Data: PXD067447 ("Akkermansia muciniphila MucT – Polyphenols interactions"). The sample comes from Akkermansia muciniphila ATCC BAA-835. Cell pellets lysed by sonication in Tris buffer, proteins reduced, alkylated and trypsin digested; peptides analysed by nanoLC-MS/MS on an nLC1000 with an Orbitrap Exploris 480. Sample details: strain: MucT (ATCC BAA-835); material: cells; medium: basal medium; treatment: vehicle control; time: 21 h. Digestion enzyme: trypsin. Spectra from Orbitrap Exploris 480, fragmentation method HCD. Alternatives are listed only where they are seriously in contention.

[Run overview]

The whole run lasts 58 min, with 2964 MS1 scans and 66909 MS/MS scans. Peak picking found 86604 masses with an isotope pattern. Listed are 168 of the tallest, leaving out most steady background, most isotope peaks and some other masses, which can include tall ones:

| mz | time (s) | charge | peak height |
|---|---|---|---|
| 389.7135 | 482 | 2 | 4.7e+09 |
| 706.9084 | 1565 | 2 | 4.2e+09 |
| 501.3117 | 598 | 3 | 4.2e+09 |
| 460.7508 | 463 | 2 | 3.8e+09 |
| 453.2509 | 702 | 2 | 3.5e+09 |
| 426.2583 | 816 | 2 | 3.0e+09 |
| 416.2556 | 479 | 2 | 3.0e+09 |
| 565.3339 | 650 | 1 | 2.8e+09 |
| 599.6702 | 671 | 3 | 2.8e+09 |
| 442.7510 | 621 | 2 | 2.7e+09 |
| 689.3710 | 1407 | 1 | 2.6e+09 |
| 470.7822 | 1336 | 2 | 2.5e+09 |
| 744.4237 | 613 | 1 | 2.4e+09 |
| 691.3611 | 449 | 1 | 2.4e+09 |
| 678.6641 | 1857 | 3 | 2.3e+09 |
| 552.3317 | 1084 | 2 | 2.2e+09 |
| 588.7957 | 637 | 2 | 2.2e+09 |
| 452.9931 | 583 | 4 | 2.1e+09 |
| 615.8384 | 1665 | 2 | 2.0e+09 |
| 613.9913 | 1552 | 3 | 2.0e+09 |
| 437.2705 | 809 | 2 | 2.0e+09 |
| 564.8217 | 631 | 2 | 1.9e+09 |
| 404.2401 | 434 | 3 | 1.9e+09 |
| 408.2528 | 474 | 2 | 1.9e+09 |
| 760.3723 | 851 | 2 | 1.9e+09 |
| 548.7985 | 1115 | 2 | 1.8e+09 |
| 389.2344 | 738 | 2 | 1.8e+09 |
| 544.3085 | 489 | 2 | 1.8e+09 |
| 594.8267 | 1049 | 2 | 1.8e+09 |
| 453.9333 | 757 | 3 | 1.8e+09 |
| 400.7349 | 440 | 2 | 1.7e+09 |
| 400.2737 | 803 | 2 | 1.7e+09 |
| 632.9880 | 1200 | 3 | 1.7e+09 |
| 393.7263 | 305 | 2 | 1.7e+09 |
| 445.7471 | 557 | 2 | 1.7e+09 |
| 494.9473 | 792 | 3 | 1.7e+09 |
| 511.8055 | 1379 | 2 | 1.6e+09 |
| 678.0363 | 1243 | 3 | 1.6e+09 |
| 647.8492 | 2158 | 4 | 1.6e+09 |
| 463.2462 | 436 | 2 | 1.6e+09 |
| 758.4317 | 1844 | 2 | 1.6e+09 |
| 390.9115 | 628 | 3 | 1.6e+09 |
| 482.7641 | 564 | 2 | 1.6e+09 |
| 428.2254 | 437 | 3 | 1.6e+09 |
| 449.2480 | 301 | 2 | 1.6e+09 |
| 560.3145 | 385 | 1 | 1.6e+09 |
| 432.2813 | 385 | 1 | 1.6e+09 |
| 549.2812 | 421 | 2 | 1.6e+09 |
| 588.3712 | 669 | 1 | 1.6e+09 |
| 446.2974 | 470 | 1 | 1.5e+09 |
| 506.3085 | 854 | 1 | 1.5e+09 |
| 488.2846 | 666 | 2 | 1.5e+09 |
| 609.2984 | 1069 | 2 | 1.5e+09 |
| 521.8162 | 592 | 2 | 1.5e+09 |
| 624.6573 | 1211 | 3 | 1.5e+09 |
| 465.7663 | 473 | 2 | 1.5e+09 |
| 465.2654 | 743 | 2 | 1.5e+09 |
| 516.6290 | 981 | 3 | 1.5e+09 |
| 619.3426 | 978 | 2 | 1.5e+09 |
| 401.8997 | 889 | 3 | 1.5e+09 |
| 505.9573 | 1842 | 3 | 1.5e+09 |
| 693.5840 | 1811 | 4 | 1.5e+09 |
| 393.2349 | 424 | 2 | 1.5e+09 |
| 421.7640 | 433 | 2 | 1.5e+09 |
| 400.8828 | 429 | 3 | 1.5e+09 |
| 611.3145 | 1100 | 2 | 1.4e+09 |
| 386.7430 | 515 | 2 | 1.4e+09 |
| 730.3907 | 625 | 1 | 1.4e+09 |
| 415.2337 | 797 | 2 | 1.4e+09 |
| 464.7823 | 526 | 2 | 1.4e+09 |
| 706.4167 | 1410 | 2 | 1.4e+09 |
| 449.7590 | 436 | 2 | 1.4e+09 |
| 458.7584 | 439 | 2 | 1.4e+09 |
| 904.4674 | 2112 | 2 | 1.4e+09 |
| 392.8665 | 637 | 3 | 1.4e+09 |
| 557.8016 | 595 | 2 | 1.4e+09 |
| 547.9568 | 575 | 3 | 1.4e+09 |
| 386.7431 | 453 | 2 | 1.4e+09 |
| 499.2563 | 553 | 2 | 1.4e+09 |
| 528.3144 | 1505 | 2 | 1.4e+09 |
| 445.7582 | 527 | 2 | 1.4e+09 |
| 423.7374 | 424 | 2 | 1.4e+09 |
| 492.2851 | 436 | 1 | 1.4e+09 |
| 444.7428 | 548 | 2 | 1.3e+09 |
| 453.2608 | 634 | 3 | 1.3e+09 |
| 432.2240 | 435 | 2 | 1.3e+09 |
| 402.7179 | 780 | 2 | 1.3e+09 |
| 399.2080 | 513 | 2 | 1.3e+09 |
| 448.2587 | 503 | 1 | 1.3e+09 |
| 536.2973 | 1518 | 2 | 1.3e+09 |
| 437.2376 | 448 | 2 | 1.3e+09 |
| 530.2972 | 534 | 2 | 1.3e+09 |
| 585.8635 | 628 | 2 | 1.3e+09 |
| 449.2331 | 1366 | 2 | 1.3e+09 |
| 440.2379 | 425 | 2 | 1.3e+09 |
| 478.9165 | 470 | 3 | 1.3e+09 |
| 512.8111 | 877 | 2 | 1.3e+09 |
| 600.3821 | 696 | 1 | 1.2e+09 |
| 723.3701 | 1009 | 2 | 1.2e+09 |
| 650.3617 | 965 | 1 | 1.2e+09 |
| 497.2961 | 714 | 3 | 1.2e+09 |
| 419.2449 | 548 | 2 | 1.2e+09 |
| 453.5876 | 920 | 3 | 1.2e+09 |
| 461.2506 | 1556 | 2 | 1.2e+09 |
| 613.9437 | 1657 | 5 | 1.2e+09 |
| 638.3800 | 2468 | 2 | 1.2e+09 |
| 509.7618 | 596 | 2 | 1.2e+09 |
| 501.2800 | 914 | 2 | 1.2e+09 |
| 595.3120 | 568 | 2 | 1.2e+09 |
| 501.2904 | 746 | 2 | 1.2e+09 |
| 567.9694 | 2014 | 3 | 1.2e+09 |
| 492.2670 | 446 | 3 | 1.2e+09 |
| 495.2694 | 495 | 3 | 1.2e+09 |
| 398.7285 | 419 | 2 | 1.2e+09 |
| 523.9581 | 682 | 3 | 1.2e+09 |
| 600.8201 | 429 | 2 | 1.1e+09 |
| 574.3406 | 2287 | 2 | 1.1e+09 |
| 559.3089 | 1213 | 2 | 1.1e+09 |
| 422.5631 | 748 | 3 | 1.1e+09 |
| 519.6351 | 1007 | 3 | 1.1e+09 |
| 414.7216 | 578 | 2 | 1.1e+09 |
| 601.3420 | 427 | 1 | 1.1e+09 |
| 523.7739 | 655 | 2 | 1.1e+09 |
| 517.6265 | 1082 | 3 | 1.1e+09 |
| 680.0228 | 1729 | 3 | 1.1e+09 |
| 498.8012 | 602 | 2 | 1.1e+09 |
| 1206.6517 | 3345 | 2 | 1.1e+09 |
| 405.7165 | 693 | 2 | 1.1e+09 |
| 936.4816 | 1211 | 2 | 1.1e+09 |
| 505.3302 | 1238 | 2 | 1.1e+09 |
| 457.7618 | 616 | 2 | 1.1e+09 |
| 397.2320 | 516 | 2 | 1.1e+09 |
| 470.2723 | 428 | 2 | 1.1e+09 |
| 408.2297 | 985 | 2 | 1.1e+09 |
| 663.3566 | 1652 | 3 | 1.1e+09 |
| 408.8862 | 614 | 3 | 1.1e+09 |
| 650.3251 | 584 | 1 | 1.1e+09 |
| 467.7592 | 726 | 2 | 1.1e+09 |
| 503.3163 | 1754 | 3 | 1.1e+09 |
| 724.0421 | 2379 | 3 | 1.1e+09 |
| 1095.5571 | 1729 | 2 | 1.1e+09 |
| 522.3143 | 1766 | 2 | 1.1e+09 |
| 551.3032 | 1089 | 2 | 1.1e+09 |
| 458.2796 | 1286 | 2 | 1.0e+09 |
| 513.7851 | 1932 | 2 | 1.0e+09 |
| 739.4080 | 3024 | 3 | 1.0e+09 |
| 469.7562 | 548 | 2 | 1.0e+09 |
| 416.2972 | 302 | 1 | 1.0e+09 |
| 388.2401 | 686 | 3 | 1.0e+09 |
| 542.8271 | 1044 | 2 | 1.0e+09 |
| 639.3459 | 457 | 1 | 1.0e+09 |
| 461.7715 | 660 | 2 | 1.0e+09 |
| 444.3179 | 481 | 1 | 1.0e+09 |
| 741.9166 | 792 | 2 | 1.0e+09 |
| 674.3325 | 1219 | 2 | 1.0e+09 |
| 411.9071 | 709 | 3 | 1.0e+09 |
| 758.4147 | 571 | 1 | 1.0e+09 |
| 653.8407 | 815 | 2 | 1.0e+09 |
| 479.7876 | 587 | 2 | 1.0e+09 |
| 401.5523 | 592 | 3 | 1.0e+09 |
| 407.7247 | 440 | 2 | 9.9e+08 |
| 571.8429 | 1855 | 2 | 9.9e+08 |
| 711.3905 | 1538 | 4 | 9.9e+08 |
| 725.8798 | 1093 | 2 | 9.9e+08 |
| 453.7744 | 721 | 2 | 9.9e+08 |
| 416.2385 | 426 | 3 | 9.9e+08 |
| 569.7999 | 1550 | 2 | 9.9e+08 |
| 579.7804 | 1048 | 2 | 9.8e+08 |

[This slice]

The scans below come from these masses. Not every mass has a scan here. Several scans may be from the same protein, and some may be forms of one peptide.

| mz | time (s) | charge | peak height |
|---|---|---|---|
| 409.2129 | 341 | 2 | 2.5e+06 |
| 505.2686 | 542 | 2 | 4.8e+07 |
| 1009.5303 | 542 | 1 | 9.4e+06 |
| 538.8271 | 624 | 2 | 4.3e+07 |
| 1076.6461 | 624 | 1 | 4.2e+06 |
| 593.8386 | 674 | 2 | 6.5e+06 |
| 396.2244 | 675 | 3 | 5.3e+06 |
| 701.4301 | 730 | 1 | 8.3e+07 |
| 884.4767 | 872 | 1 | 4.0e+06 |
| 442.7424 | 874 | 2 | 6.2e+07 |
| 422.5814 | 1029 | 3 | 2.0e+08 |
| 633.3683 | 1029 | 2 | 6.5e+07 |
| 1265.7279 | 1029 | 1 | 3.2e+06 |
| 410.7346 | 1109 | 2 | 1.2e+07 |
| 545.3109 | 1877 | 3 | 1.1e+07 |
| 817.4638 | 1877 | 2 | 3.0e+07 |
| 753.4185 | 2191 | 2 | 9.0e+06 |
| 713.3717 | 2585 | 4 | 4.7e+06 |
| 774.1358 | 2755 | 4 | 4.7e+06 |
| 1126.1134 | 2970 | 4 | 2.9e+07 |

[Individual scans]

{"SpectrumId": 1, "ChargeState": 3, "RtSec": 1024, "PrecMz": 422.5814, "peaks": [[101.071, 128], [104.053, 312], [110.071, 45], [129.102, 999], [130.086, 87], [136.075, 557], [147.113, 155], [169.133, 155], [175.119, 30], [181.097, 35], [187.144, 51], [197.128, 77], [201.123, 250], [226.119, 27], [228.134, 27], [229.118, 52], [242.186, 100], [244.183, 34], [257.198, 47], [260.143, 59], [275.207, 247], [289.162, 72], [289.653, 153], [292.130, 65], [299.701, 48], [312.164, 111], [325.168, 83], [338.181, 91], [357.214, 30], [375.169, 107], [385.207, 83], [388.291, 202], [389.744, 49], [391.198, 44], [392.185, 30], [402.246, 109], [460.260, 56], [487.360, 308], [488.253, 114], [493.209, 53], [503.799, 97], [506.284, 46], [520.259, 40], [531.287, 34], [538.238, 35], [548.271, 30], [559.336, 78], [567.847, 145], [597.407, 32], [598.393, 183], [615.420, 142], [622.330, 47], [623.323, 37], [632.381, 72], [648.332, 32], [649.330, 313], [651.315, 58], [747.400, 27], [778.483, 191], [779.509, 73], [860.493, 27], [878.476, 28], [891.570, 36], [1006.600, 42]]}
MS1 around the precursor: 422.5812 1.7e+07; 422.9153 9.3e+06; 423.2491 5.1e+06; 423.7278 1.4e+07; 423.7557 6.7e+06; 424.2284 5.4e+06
Peptide call: MKDIYQVIKK (99%)
Annotation:
101.071: imm. Q
104.053: imm. M
129.102: y1-18
130.086: y1-17
136.075: imm. Y
147.113: y1
201.123: internal DI-28
228.134: internal QV
229.118: internal DI
242.186: internal IK
244.183: y4(2+)
257.198: y2-18
260.143: b2
275.207: y2
292.130: internal YQ
299.701: y5-17(2+)
357.214: internal KDI
375.169: b3
388.291: y3
389.744: y6(2+)
391.198: internal YQV
460.260: a4
487.360: y4
488.253: b4
503.799: y8(2+)
559.336: y9-17(2+)
567.847: y9(2+)
598.393: y5-17
615.420: y5
623.323: a5
651.315: b5
778.483: y6
891.570: y7
1006.600: y8

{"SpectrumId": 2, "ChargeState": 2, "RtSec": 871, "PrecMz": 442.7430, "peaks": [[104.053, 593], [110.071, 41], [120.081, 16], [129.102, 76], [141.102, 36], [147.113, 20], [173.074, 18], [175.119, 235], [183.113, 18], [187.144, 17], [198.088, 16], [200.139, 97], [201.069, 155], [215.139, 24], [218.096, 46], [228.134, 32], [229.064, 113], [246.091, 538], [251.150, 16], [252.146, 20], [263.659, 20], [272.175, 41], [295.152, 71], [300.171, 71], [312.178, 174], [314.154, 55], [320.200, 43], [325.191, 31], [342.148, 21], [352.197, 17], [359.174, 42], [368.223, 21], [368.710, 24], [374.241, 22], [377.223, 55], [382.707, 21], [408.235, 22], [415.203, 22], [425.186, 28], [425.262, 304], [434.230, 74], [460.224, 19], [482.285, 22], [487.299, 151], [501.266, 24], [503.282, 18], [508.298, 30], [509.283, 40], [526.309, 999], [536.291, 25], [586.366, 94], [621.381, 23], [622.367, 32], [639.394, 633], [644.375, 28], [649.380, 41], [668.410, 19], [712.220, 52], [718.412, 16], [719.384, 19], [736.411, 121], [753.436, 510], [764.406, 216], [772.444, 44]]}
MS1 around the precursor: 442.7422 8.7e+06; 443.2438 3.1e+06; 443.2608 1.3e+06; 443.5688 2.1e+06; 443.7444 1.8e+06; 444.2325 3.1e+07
Peptide call: MNITIHR (99%)
Annotation:
104.053: imm. M
110.071: imm. H
175.119: y1
187.144: internal IT-28
200.139: internal NI-28
215.139: internal IT
218.096: a2
228.134: internal NI
229.064: b2-17
246.091: b2
251.150: internal IH
263.659: y4(2+)
295.152: y2-17
312.178: y2
320.200: y5(2+)
342.148: b3-17
352.197: internal TIH
359.174: b3
368.710: y6-17(2+)
377.223: y6(2+)
408.235: y3-17
425.262: y3
434.230: parent-17(2+)
460.224: b4
508.298: y4-18
509.283: y4-17
526.309: y4
621.381: y5-18
622.367: y5-17
639.394: y5
736.411: y6-17
753.436: y6

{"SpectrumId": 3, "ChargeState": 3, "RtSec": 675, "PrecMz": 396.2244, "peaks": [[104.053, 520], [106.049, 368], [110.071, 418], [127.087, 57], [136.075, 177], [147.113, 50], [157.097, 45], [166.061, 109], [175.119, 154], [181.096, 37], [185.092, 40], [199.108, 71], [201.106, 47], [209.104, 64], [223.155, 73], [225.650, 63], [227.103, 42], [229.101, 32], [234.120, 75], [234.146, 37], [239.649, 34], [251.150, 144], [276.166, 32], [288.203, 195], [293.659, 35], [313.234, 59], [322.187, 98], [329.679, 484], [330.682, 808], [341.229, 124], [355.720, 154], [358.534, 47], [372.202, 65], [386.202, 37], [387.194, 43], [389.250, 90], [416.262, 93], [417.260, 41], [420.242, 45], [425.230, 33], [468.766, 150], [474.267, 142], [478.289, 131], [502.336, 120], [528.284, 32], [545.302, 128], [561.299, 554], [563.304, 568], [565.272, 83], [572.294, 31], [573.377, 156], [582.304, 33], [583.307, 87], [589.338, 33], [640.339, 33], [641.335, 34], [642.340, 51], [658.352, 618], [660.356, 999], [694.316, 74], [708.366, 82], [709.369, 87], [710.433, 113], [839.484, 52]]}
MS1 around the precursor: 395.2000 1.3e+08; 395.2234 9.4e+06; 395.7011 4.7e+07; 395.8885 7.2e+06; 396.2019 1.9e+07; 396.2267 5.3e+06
Peptide call: LHPEHALITR (70%) / LHPEHAIITR (20%)
Annotation, assuming the first:
110.071: imm. H
175.119: y1
223.155: a2
251.150: b2
276.166: y2
355.720: y6(2+)
358.534: y9(3+)
389.250: y3
420.242: y7(2+)
468.766: y8(2+)
502.336: y4
528.284: y9-18(2+)
573.377: y5
710.433: y6
839.484: y7
Likely also present: RALHYEIQR (3+), giving b3 341.229, y3 416.262, b4 478.289, y4 545.302, y5 708.366

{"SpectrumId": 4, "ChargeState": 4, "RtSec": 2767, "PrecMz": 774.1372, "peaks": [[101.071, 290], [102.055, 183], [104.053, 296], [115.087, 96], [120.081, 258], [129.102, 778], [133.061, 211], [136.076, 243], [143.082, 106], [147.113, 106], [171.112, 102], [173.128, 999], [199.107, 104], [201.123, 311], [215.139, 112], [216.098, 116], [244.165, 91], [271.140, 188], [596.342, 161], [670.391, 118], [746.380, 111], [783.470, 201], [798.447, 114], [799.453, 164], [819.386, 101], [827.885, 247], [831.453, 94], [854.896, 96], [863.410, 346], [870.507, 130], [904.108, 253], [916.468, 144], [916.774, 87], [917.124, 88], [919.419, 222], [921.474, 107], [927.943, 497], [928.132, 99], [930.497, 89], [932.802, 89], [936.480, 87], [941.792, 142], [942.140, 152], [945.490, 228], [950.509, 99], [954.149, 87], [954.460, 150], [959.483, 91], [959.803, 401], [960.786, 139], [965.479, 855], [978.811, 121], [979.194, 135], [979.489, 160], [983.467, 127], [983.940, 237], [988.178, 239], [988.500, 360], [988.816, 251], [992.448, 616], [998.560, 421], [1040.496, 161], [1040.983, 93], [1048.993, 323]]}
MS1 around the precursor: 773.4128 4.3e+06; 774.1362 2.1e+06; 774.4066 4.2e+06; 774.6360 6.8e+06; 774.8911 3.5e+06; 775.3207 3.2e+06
Peptide call: unassigned

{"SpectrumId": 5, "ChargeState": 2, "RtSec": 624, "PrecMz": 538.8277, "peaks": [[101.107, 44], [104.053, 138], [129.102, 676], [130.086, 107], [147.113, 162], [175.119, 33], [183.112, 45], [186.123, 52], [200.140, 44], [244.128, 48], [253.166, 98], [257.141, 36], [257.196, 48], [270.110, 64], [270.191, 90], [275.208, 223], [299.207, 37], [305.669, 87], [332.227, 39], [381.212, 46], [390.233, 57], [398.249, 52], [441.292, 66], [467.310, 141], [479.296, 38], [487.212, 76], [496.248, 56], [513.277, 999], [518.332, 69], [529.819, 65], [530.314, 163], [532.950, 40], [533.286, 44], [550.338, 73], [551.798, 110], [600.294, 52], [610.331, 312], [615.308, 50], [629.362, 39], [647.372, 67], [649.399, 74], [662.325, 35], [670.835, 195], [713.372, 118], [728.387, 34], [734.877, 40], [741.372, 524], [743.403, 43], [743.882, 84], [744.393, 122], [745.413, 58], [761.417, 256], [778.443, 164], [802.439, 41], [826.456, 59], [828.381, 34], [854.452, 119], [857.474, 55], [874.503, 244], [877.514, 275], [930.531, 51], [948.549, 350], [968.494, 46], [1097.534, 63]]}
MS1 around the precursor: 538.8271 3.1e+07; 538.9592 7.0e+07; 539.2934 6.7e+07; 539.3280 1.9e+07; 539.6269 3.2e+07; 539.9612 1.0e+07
Peptide call: KAVEVAFGKK (99%)
Annotation:
101.107: a1
129.102: y1-18
130.086: y1-17
147.113: y1
183.112: b2-17
200.140: b2
257.196: y2-18
275.208: y2
299.207: b3
332.227: y3
381.212: y7-17(2+)
479.296: y4
529.819: parent-18(2+)
530.314: parent-17(2+)
550.338: y5
649.399: y6
728.387: b7-17
745.413: b7
761.417: y7-17
778.443: y7
802.439: b8
877.514: y8
930.531: b9
948.549: y9
Likely also present: RLQDPMLNEKDKK (3+), giving b2 270.191, y3 390.233, b3 398.249, b4 513.277, y4 518.332, b5 610.331, y5 647.372, b6 741.372, b7 854.452, y7 874.503, b8 968.494, b9 1097.534

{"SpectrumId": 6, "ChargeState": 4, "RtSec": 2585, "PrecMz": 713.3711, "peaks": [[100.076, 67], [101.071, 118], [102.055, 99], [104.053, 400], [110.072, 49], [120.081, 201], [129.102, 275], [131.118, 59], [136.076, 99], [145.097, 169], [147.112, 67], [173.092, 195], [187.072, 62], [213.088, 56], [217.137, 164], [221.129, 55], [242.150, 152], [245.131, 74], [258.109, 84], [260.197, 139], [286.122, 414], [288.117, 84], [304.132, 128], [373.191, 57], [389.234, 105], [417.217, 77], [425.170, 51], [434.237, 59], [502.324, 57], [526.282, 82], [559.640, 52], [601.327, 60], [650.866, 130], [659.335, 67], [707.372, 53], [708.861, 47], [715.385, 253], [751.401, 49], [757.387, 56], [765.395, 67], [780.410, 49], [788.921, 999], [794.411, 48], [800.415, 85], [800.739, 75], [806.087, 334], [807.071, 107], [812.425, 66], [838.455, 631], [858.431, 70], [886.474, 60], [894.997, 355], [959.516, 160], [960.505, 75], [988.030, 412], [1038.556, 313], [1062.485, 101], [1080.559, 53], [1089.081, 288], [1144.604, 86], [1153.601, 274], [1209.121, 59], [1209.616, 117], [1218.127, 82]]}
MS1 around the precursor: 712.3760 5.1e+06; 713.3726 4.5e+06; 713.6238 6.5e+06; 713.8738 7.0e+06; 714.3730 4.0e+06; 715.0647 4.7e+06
Peptide call: ATMLQETTGELVFEVDRDANKIEIK (99%)
Annotation:
101.071: imm. Q
102.055: imm. E
104.053: imm. M
120.081: imm. F
129.102: y1-18
145.097: a2
147.112: y1
173.092: b2
187.072: internal GE
217.137: internal ML-28
242.150: internal LQ
245.131: internal ML
258.109: internal QE
260.197: y2
286.122: b3-18
288.117: internal TGE
304.132: b3
373.191: internal MLQ
417.217: b4
502.324: y4
526.282: y13(3+)
601.327: y10(2+)
650.866: y11(2+)
708.861: parent-18(4+)
715.385: y12(2+)
780.410: y13-17(2+)
788.921: y13(2+)
838.455: y14(2+)
886.474: y15-17(2+)
894.997: y15(2+)
959.516: y16(2+)
988.030: y17(2+)
1038.556: y18(2+)
1062.485: b10
1080.559: y19-17(2+)
1089.081: y19(2+)
1144.604: y20-18(2+)
1153.601: y20(2+)
1209.121: y21-17(2+)
1209.616: y21-17(2+) isotope

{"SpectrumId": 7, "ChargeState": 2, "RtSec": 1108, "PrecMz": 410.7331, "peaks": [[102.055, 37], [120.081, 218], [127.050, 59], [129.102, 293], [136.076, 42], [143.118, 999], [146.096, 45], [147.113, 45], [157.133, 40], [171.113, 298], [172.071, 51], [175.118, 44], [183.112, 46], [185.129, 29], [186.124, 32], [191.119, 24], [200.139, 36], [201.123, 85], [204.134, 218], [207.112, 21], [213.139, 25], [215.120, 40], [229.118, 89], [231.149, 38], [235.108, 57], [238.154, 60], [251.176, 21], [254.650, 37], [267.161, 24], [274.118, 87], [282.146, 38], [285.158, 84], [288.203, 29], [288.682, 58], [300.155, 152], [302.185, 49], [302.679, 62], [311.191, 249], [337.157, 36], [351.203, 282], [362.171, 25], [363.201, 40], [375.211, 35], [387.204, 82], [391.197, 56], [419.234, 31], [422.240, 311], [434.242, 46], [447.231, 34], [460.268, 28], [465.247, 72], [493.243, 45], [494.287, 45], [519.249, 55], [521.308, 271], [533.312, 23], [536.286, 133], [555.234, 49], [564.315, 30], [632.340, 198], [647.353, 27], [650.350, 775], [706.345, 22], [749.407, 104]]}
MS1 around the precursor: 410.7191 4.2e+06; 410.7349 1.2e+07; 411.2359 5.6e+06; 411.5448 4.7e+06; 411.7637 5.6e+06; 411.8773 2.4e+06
Peptide call: AVEVAFGK (99%)
Annotation:
102.055: imm. E
120.081: imm. F
129.102: y1-18
143.118: a2
147.113: y1
171.113: b2
186.124: y2-18
201.123: internal VE-28
204.134: y2
229.118: internal VE
282.146: b3-18
300.155: b3
351.203: y3
375.211: y7(2+)
422.240: y4
521.308: y5
632.340: y6-18
650.350: y6

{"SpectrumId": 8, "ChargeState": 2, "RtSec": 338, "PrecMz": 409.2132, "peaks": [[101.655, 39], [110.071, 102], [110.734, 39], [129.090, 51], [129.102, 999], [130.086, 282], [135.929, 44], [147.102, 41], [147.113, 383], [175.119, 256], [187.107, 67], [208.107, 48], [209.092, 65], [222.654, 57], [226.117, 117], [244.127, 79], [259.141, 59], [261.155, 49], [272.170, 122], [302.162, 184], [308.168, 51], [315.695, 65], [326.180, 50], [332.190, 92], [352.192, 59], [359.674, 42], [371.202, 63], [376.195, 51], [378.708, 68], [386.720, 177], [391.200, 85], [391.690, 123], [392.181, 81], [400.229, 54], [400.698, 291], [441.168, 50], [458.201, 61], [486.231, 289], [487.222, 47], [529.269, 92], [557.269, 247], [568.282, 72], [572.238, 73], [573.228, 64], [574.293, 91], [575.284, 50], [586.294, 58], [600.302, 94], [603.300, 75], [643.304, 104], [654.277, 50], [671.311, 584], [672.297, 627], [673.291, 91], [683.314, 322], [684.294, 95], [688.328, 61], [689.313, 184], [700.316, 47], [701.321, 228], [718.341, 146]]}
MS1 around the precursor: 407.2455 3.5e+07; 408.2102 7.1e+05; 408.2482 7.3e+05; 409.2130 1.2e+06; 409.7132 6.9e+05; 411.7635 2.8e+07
Peptide call: VDRDANK (99%)
Annotation:
129.102: y1-18
130.086: y1-17
147.113: y1
187.107: a2
244.127: y2-17
261.155: y2
302.162: y5(2+)
332.190: y3
359.674: y6(2+)
371.202: b3
400.698: parent-17(2+)
458.201: internal DRDA
486.231: b4
529.269: a5
557.269: b5
586.294: y5-17
654.277: b6-17
671.311: b6
701.321: y6-17
718.341: y6

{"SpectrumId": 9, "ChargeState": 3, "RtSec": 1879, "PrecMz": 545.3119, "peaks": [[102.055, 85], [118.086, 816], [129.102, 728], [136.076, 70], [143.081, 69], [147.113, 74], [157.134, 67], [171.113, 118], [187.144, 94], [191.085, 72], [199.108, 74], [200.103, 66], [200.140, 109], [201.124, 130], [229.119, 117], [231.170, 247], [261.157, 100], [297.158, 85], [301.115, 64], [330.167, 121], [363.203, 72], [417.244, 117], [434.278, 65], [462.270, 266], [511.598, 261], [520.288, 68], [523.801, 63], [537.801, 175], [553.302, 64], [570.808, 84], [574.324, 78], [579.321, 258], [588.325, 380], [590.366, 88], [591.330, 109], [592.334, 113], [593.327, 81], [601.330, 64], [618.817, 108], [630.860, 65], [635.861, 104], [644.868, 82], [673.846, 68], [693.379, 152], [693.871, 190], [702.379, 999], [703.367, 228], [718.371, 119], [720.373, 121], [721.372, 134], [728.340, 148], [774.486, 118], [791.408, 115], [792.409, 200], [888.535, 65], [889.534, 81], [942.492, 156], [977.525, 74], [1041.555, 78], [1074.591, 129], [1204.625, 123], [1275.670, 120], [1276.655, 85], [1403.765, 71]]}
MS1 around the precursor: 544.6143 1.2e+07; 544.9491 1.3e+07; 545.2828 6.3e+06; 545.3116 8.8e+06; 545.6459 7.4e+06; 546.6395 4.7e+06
Peptide call: KAYVKLANGETLDLV (99%)
Annotation:
102.055: imm. E
118.086: y1
136.076: imm. Y
200.140: b2
201.124: internal LD-28
229.119: internal LD
231.170: y2
301.115: internal NGE
330.167: internal TLD
363.203: b3
434.278: a4
462.270: b4
537.801: b10(2+)
579.321: b11-18(2+)
588.325: b11(2+)
590.366: b5
635.861: b12-18(2+)
644.868: b12(2+)
693.379: b13-18(2+)
693.871: b13-17(2+)
702.379: b13(2+)
774.486: b7
888.535: b8
1074.591: b10
1403.765: b13
Likely also present: TPAQMGAALAEAMKNK (3+), giving y1 147.113, b2 199.108, y2 261.157, y4 520.288, y5 591.330, y6 720.373, b8 728.340, y7 791.408

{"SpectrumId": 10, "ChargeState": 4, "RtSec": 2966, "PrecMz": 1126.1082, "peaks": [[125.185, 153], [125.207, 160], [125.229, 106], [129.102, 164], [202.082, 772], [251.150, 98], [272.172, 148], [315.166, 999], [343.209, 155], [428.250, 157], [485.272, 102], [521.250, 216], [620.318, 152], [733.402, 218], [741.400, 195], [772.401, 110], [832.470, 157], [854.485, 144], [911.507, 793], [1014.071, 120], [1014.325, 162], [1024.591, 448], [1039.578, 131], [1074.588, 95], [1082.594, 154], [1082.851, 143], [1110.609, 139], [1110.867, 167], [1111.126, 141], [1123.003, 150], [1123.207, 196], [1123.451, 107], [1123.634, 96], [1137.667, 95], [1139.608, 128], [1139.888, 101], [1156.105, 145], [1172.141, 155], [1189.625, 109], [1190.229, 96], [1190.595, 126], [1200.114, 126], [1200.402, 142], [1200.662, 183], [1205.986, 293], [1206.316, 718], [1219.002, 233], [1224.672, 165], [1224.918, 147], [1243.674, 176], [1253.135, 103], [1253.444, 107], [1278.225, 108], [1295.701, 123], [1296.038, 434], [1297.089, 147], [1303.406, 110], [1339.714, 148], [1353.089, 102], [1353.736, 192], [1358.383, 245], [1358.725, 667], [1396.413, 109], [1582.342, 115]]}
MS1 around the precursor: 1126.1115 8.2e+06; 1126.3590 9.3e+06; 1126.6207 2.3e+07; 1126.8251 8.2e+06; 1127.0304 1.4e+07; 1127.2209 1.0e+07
Peptide call: unassigned

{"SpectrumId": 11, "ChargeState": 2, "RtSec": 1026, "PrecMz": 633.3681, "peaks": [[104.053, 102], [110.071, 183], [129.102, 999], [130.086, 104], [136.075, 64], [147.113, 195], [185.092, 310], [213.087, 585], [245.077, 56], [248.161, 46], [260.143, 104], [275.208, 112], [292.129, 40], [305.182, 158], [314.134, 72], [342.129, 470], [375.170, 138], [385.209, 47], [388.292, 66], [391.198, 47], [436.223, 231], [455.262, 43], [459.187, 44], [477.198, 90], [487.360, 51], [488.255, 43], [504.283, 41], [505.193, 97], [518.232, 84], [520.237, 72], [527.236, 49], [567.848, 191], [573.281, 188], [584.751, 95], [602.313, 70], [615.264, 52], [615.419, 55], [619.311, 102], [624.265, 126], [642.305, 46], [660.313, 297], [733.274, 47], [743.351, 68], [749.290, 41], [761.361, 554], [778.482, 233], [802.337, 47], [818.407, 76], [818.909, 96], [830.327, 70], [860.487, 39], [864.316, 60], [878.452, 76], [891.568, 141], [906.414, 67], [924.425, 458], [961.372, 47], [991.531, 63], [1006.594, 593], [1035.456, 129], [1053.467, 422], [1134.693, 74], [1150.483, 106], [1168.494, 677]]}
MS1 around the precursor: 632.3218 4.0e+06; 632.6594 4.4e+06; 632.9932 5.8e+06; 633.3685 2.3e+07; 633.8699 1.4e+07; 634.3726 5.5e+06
Same neutral mass as scan 1, at another charge and at about the same time. The peaks in common include that scan's y2, y3, y4, y5, y6, y7, y8 and y9(2+).
Peptide call: MKDIYQVIKK (99%)
Annotation:
104.053: imm. M
129.102: y1-18
130.086: y1-17
136.075: imm. Y
147.113: y1
260.143: b2
275.208: y2
375.170: b3
388.292: y3
391.198: internal YQV
487.360: y4
488.255: b4
504.283: internal IYQV
520.237: internal DIYQ
567.848: y9(2+)
615.419: y5
761.361: b6-18
778.482: y6
878.452: b7
891.568: y7
991.531: b8
1006.594: y8
1134.693: y9

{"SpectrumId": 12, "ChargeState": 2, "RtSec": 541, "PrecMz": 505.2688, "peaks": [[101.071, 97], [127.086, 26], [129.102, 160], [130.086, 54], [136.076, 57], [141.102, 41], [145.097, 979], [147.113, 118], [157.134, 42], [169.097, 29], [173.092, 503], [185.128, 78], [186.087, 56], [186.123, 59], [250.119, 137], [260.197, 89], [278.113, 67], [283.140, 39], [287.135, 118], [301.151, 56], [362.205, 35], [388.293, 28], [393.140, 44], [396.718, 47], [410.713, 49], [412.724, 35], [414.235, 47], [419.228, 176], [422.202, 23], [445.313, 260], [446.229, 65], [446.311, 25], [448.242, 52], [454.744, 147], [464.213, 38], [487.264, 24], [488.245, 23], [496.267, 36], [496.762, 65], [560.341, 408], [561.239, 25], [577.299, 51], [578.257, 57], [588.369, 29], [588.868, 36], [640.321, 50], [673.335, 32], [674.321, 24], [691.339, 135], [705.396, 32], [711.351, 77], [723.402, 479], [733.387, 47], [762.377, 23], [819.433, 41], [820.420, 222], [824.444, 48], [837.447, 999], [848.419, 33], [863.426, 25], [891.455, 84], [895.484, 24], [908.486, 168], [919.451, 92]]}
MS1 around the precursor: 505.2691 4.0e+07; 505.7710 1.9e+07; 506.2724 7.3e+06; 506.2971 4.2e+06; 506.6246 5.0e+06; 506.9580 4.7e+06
Peptide call: TANYDGKLK (99%)
Annotation:
129.102: y1-18
130.086: y1-17
136.076: imm. Y
145.097: a2
147.113: y1
173.092: b2
186.087: internal AN
186.123: internal GK
250.119: internal NY-28
260.197: y2
278.113: internal NY
287.135: b3
301.151: internal DGK
362.205: y6(2+)
388.293: y3
393.140: internal NYD
410.713: y7-17(2+)
414.235: internal DGKL
419.228: y7(2+)
445.313: y4
446.229: y8-17(2+)
454.744: y8(2+)
464.213: internal YDGK
496.267: parent-18(2+)
496.762: parent-17(2+)
560.341: y5
705.396: y6-18
723.402: y6
819.433: y7-18
820.420: y7-17
837.447: y7
863.426: b8
891.455: y8-17
908.486: y8

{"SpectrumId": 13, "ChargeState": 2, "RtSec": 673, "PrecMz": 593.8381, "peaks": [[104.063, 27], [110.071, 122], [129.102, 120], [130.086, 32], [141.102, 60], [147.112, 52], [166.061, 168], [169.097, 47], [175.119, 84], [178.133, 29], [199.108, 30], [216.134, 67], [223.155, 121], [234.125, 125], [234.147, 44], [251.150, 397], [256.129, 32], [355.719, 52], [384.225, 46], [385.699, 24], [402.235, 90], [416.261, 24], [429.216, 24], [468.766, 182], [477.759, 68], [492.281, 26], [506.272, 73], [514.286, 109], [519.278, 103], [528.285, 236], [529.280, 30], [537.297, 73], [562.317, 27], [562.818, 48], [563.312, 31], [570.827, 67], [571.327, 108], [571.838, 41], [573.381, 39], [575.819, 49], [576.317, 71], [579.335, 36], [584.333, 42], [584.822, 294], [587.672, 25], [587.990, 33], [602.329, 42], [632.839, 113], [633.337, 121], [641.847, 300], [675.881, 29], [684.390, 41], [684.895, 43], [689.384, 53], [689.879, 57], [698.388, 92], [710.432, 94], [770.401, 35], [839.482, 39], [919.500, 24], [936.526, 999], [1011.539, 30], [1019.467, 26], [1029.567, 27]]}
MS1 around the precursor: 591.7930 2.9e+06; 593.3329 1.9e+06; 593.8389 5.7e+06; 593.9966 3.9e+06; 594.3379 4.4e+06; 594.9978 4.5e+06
Peptide call: LHPEHALITR (75%) / LHPEHAIITR (20%)
Annotation, assuming the first:
110.071: imm. H
175.119: y1
223.155: a2
251.150: b2
355.719: y6(2+)
468.766: y8(2+)
537.297: y9(2+)
710.432: y6
839.482: y7
919.500: y8-17
936.526: y8

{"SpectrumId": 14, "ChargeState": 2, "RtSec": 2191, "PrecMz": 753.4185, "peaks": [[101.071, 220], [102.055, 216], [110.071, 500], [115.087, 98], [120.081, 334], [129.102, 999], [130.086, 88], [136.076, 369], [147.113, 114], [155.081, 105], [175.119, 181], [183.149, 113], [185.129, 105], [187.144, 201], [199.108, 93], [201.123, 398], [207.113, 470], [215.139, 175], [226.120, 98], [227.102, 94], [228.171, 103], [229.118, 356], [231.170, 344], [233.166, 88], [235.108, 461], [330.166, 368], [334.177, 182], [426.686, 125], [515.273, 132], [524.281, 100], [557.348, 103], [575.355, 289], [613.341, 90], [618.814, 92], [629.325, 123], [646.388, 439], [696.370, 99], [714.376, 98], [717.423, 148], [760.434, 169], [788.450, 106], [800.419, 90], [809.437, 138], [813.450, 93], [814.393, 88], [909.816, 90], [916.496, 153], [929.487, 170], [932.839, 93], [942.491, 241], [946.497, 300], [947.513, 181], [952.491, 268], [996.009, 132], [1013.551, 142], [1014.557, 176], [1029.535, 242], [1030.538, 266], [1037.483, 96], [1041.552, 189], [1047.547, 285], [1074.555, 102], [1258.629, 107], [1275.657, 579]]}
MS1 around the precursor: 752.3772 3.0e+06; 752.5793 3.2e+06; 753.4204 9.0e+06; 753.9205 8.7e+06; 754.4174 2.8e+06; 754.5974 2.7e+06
Relative to scan 9, the neutral mass is about 128.09 Da lighter. Shared peaks include that scan's y2. Moved by the same mass: scan 9's b3 to 235.108 (b2 here), b4 to 334.177 (b3 here), b7 to 646.388 (b6 here), b8 to 760.434 (b7 here), b10 to 946.497 (b9 here).
Peptide call: AYVKLANGETLDLV (99%)
Annotation:
102.055: imm. E
136.076: imm. Y
207.113: a2
231.170: y2
235.108: b2
330.166: internal TLD
334.177: b3
515.273: b10-18(2+)
524.281: b10(2+)
557.348: b5-18
575.355: b5
629.325: b12-18(2+)
646.388: b6
760.434: b7
946.497: b9
1029.535: b10-18
1030.538: b10-18 isotope
1047.547: b10
1258.629: b12-17
1275.657: b12

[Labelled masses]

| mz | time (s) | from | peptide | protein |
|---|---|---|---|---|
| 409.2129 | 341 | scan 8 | VDRDANK | rplW |
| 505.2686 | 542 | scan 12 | TANYDGKLK | rplW |
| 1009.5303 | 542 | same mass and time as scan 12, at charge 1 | TANYDGKLK | rplW |
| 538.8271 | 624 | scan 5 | KAVEVAFGKK | rplW |
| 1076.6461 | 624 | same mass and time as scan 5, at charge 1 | KAVEVAFGKK | rplW |
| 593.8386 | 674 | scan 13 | LHPEHALITR (I or L uncertain) | Phosphodiesterase, MJ0936 family (B2ULQ0) |
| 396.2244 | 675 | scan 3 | LHPEHALITR (I or L uncertain) | Phosphodiesterase, MJ0936 family (B2ULQ0) |
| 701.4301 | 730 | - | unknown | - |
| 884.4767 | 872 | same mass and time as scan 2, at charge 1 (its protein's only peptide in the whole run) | MNITIHR | Pirin domain protein (B2UN34) (rests on one peptide) |
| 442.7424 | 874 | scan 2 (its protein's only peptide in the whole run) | MNITIHR | Pirin domain protein (B2UN34) (rests on one peptide) |
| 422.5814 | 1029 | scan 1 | MKDIYQVIKK | rplW |
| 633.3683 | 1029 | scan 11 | MKDIYQVIKK | rplW |
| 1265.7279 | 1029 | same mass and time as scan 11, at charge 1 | MKDIYQVIKK | rplW |
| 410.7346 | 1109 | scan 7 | AVEVAFGK | rplW |
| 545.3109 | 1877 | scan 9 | KAYVKLANGETLDLV | rplW |
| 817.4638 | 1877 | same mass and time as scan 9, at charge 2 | KAYVKLANGETLDLV | rplW |
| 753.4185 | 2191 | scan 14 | AYVKLANGETLDLV | rplW |
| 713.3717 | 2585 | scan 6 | ATMLQETTGELVFEVDRDANKIEIK | rplW |
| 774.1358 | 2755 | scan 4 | unknown | - |
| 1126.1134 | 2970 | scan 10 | unknown | - |

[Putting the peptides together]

- Scans 1, 5, 6, 7, 8, 9, 11, 12 and 14: 8 peptides of Large ribosomal subunit protein uL23 (rplW, B2UMT8). These scans cover residues 1-10, 17-51, 57-65 and 80-94 of its 94 residues.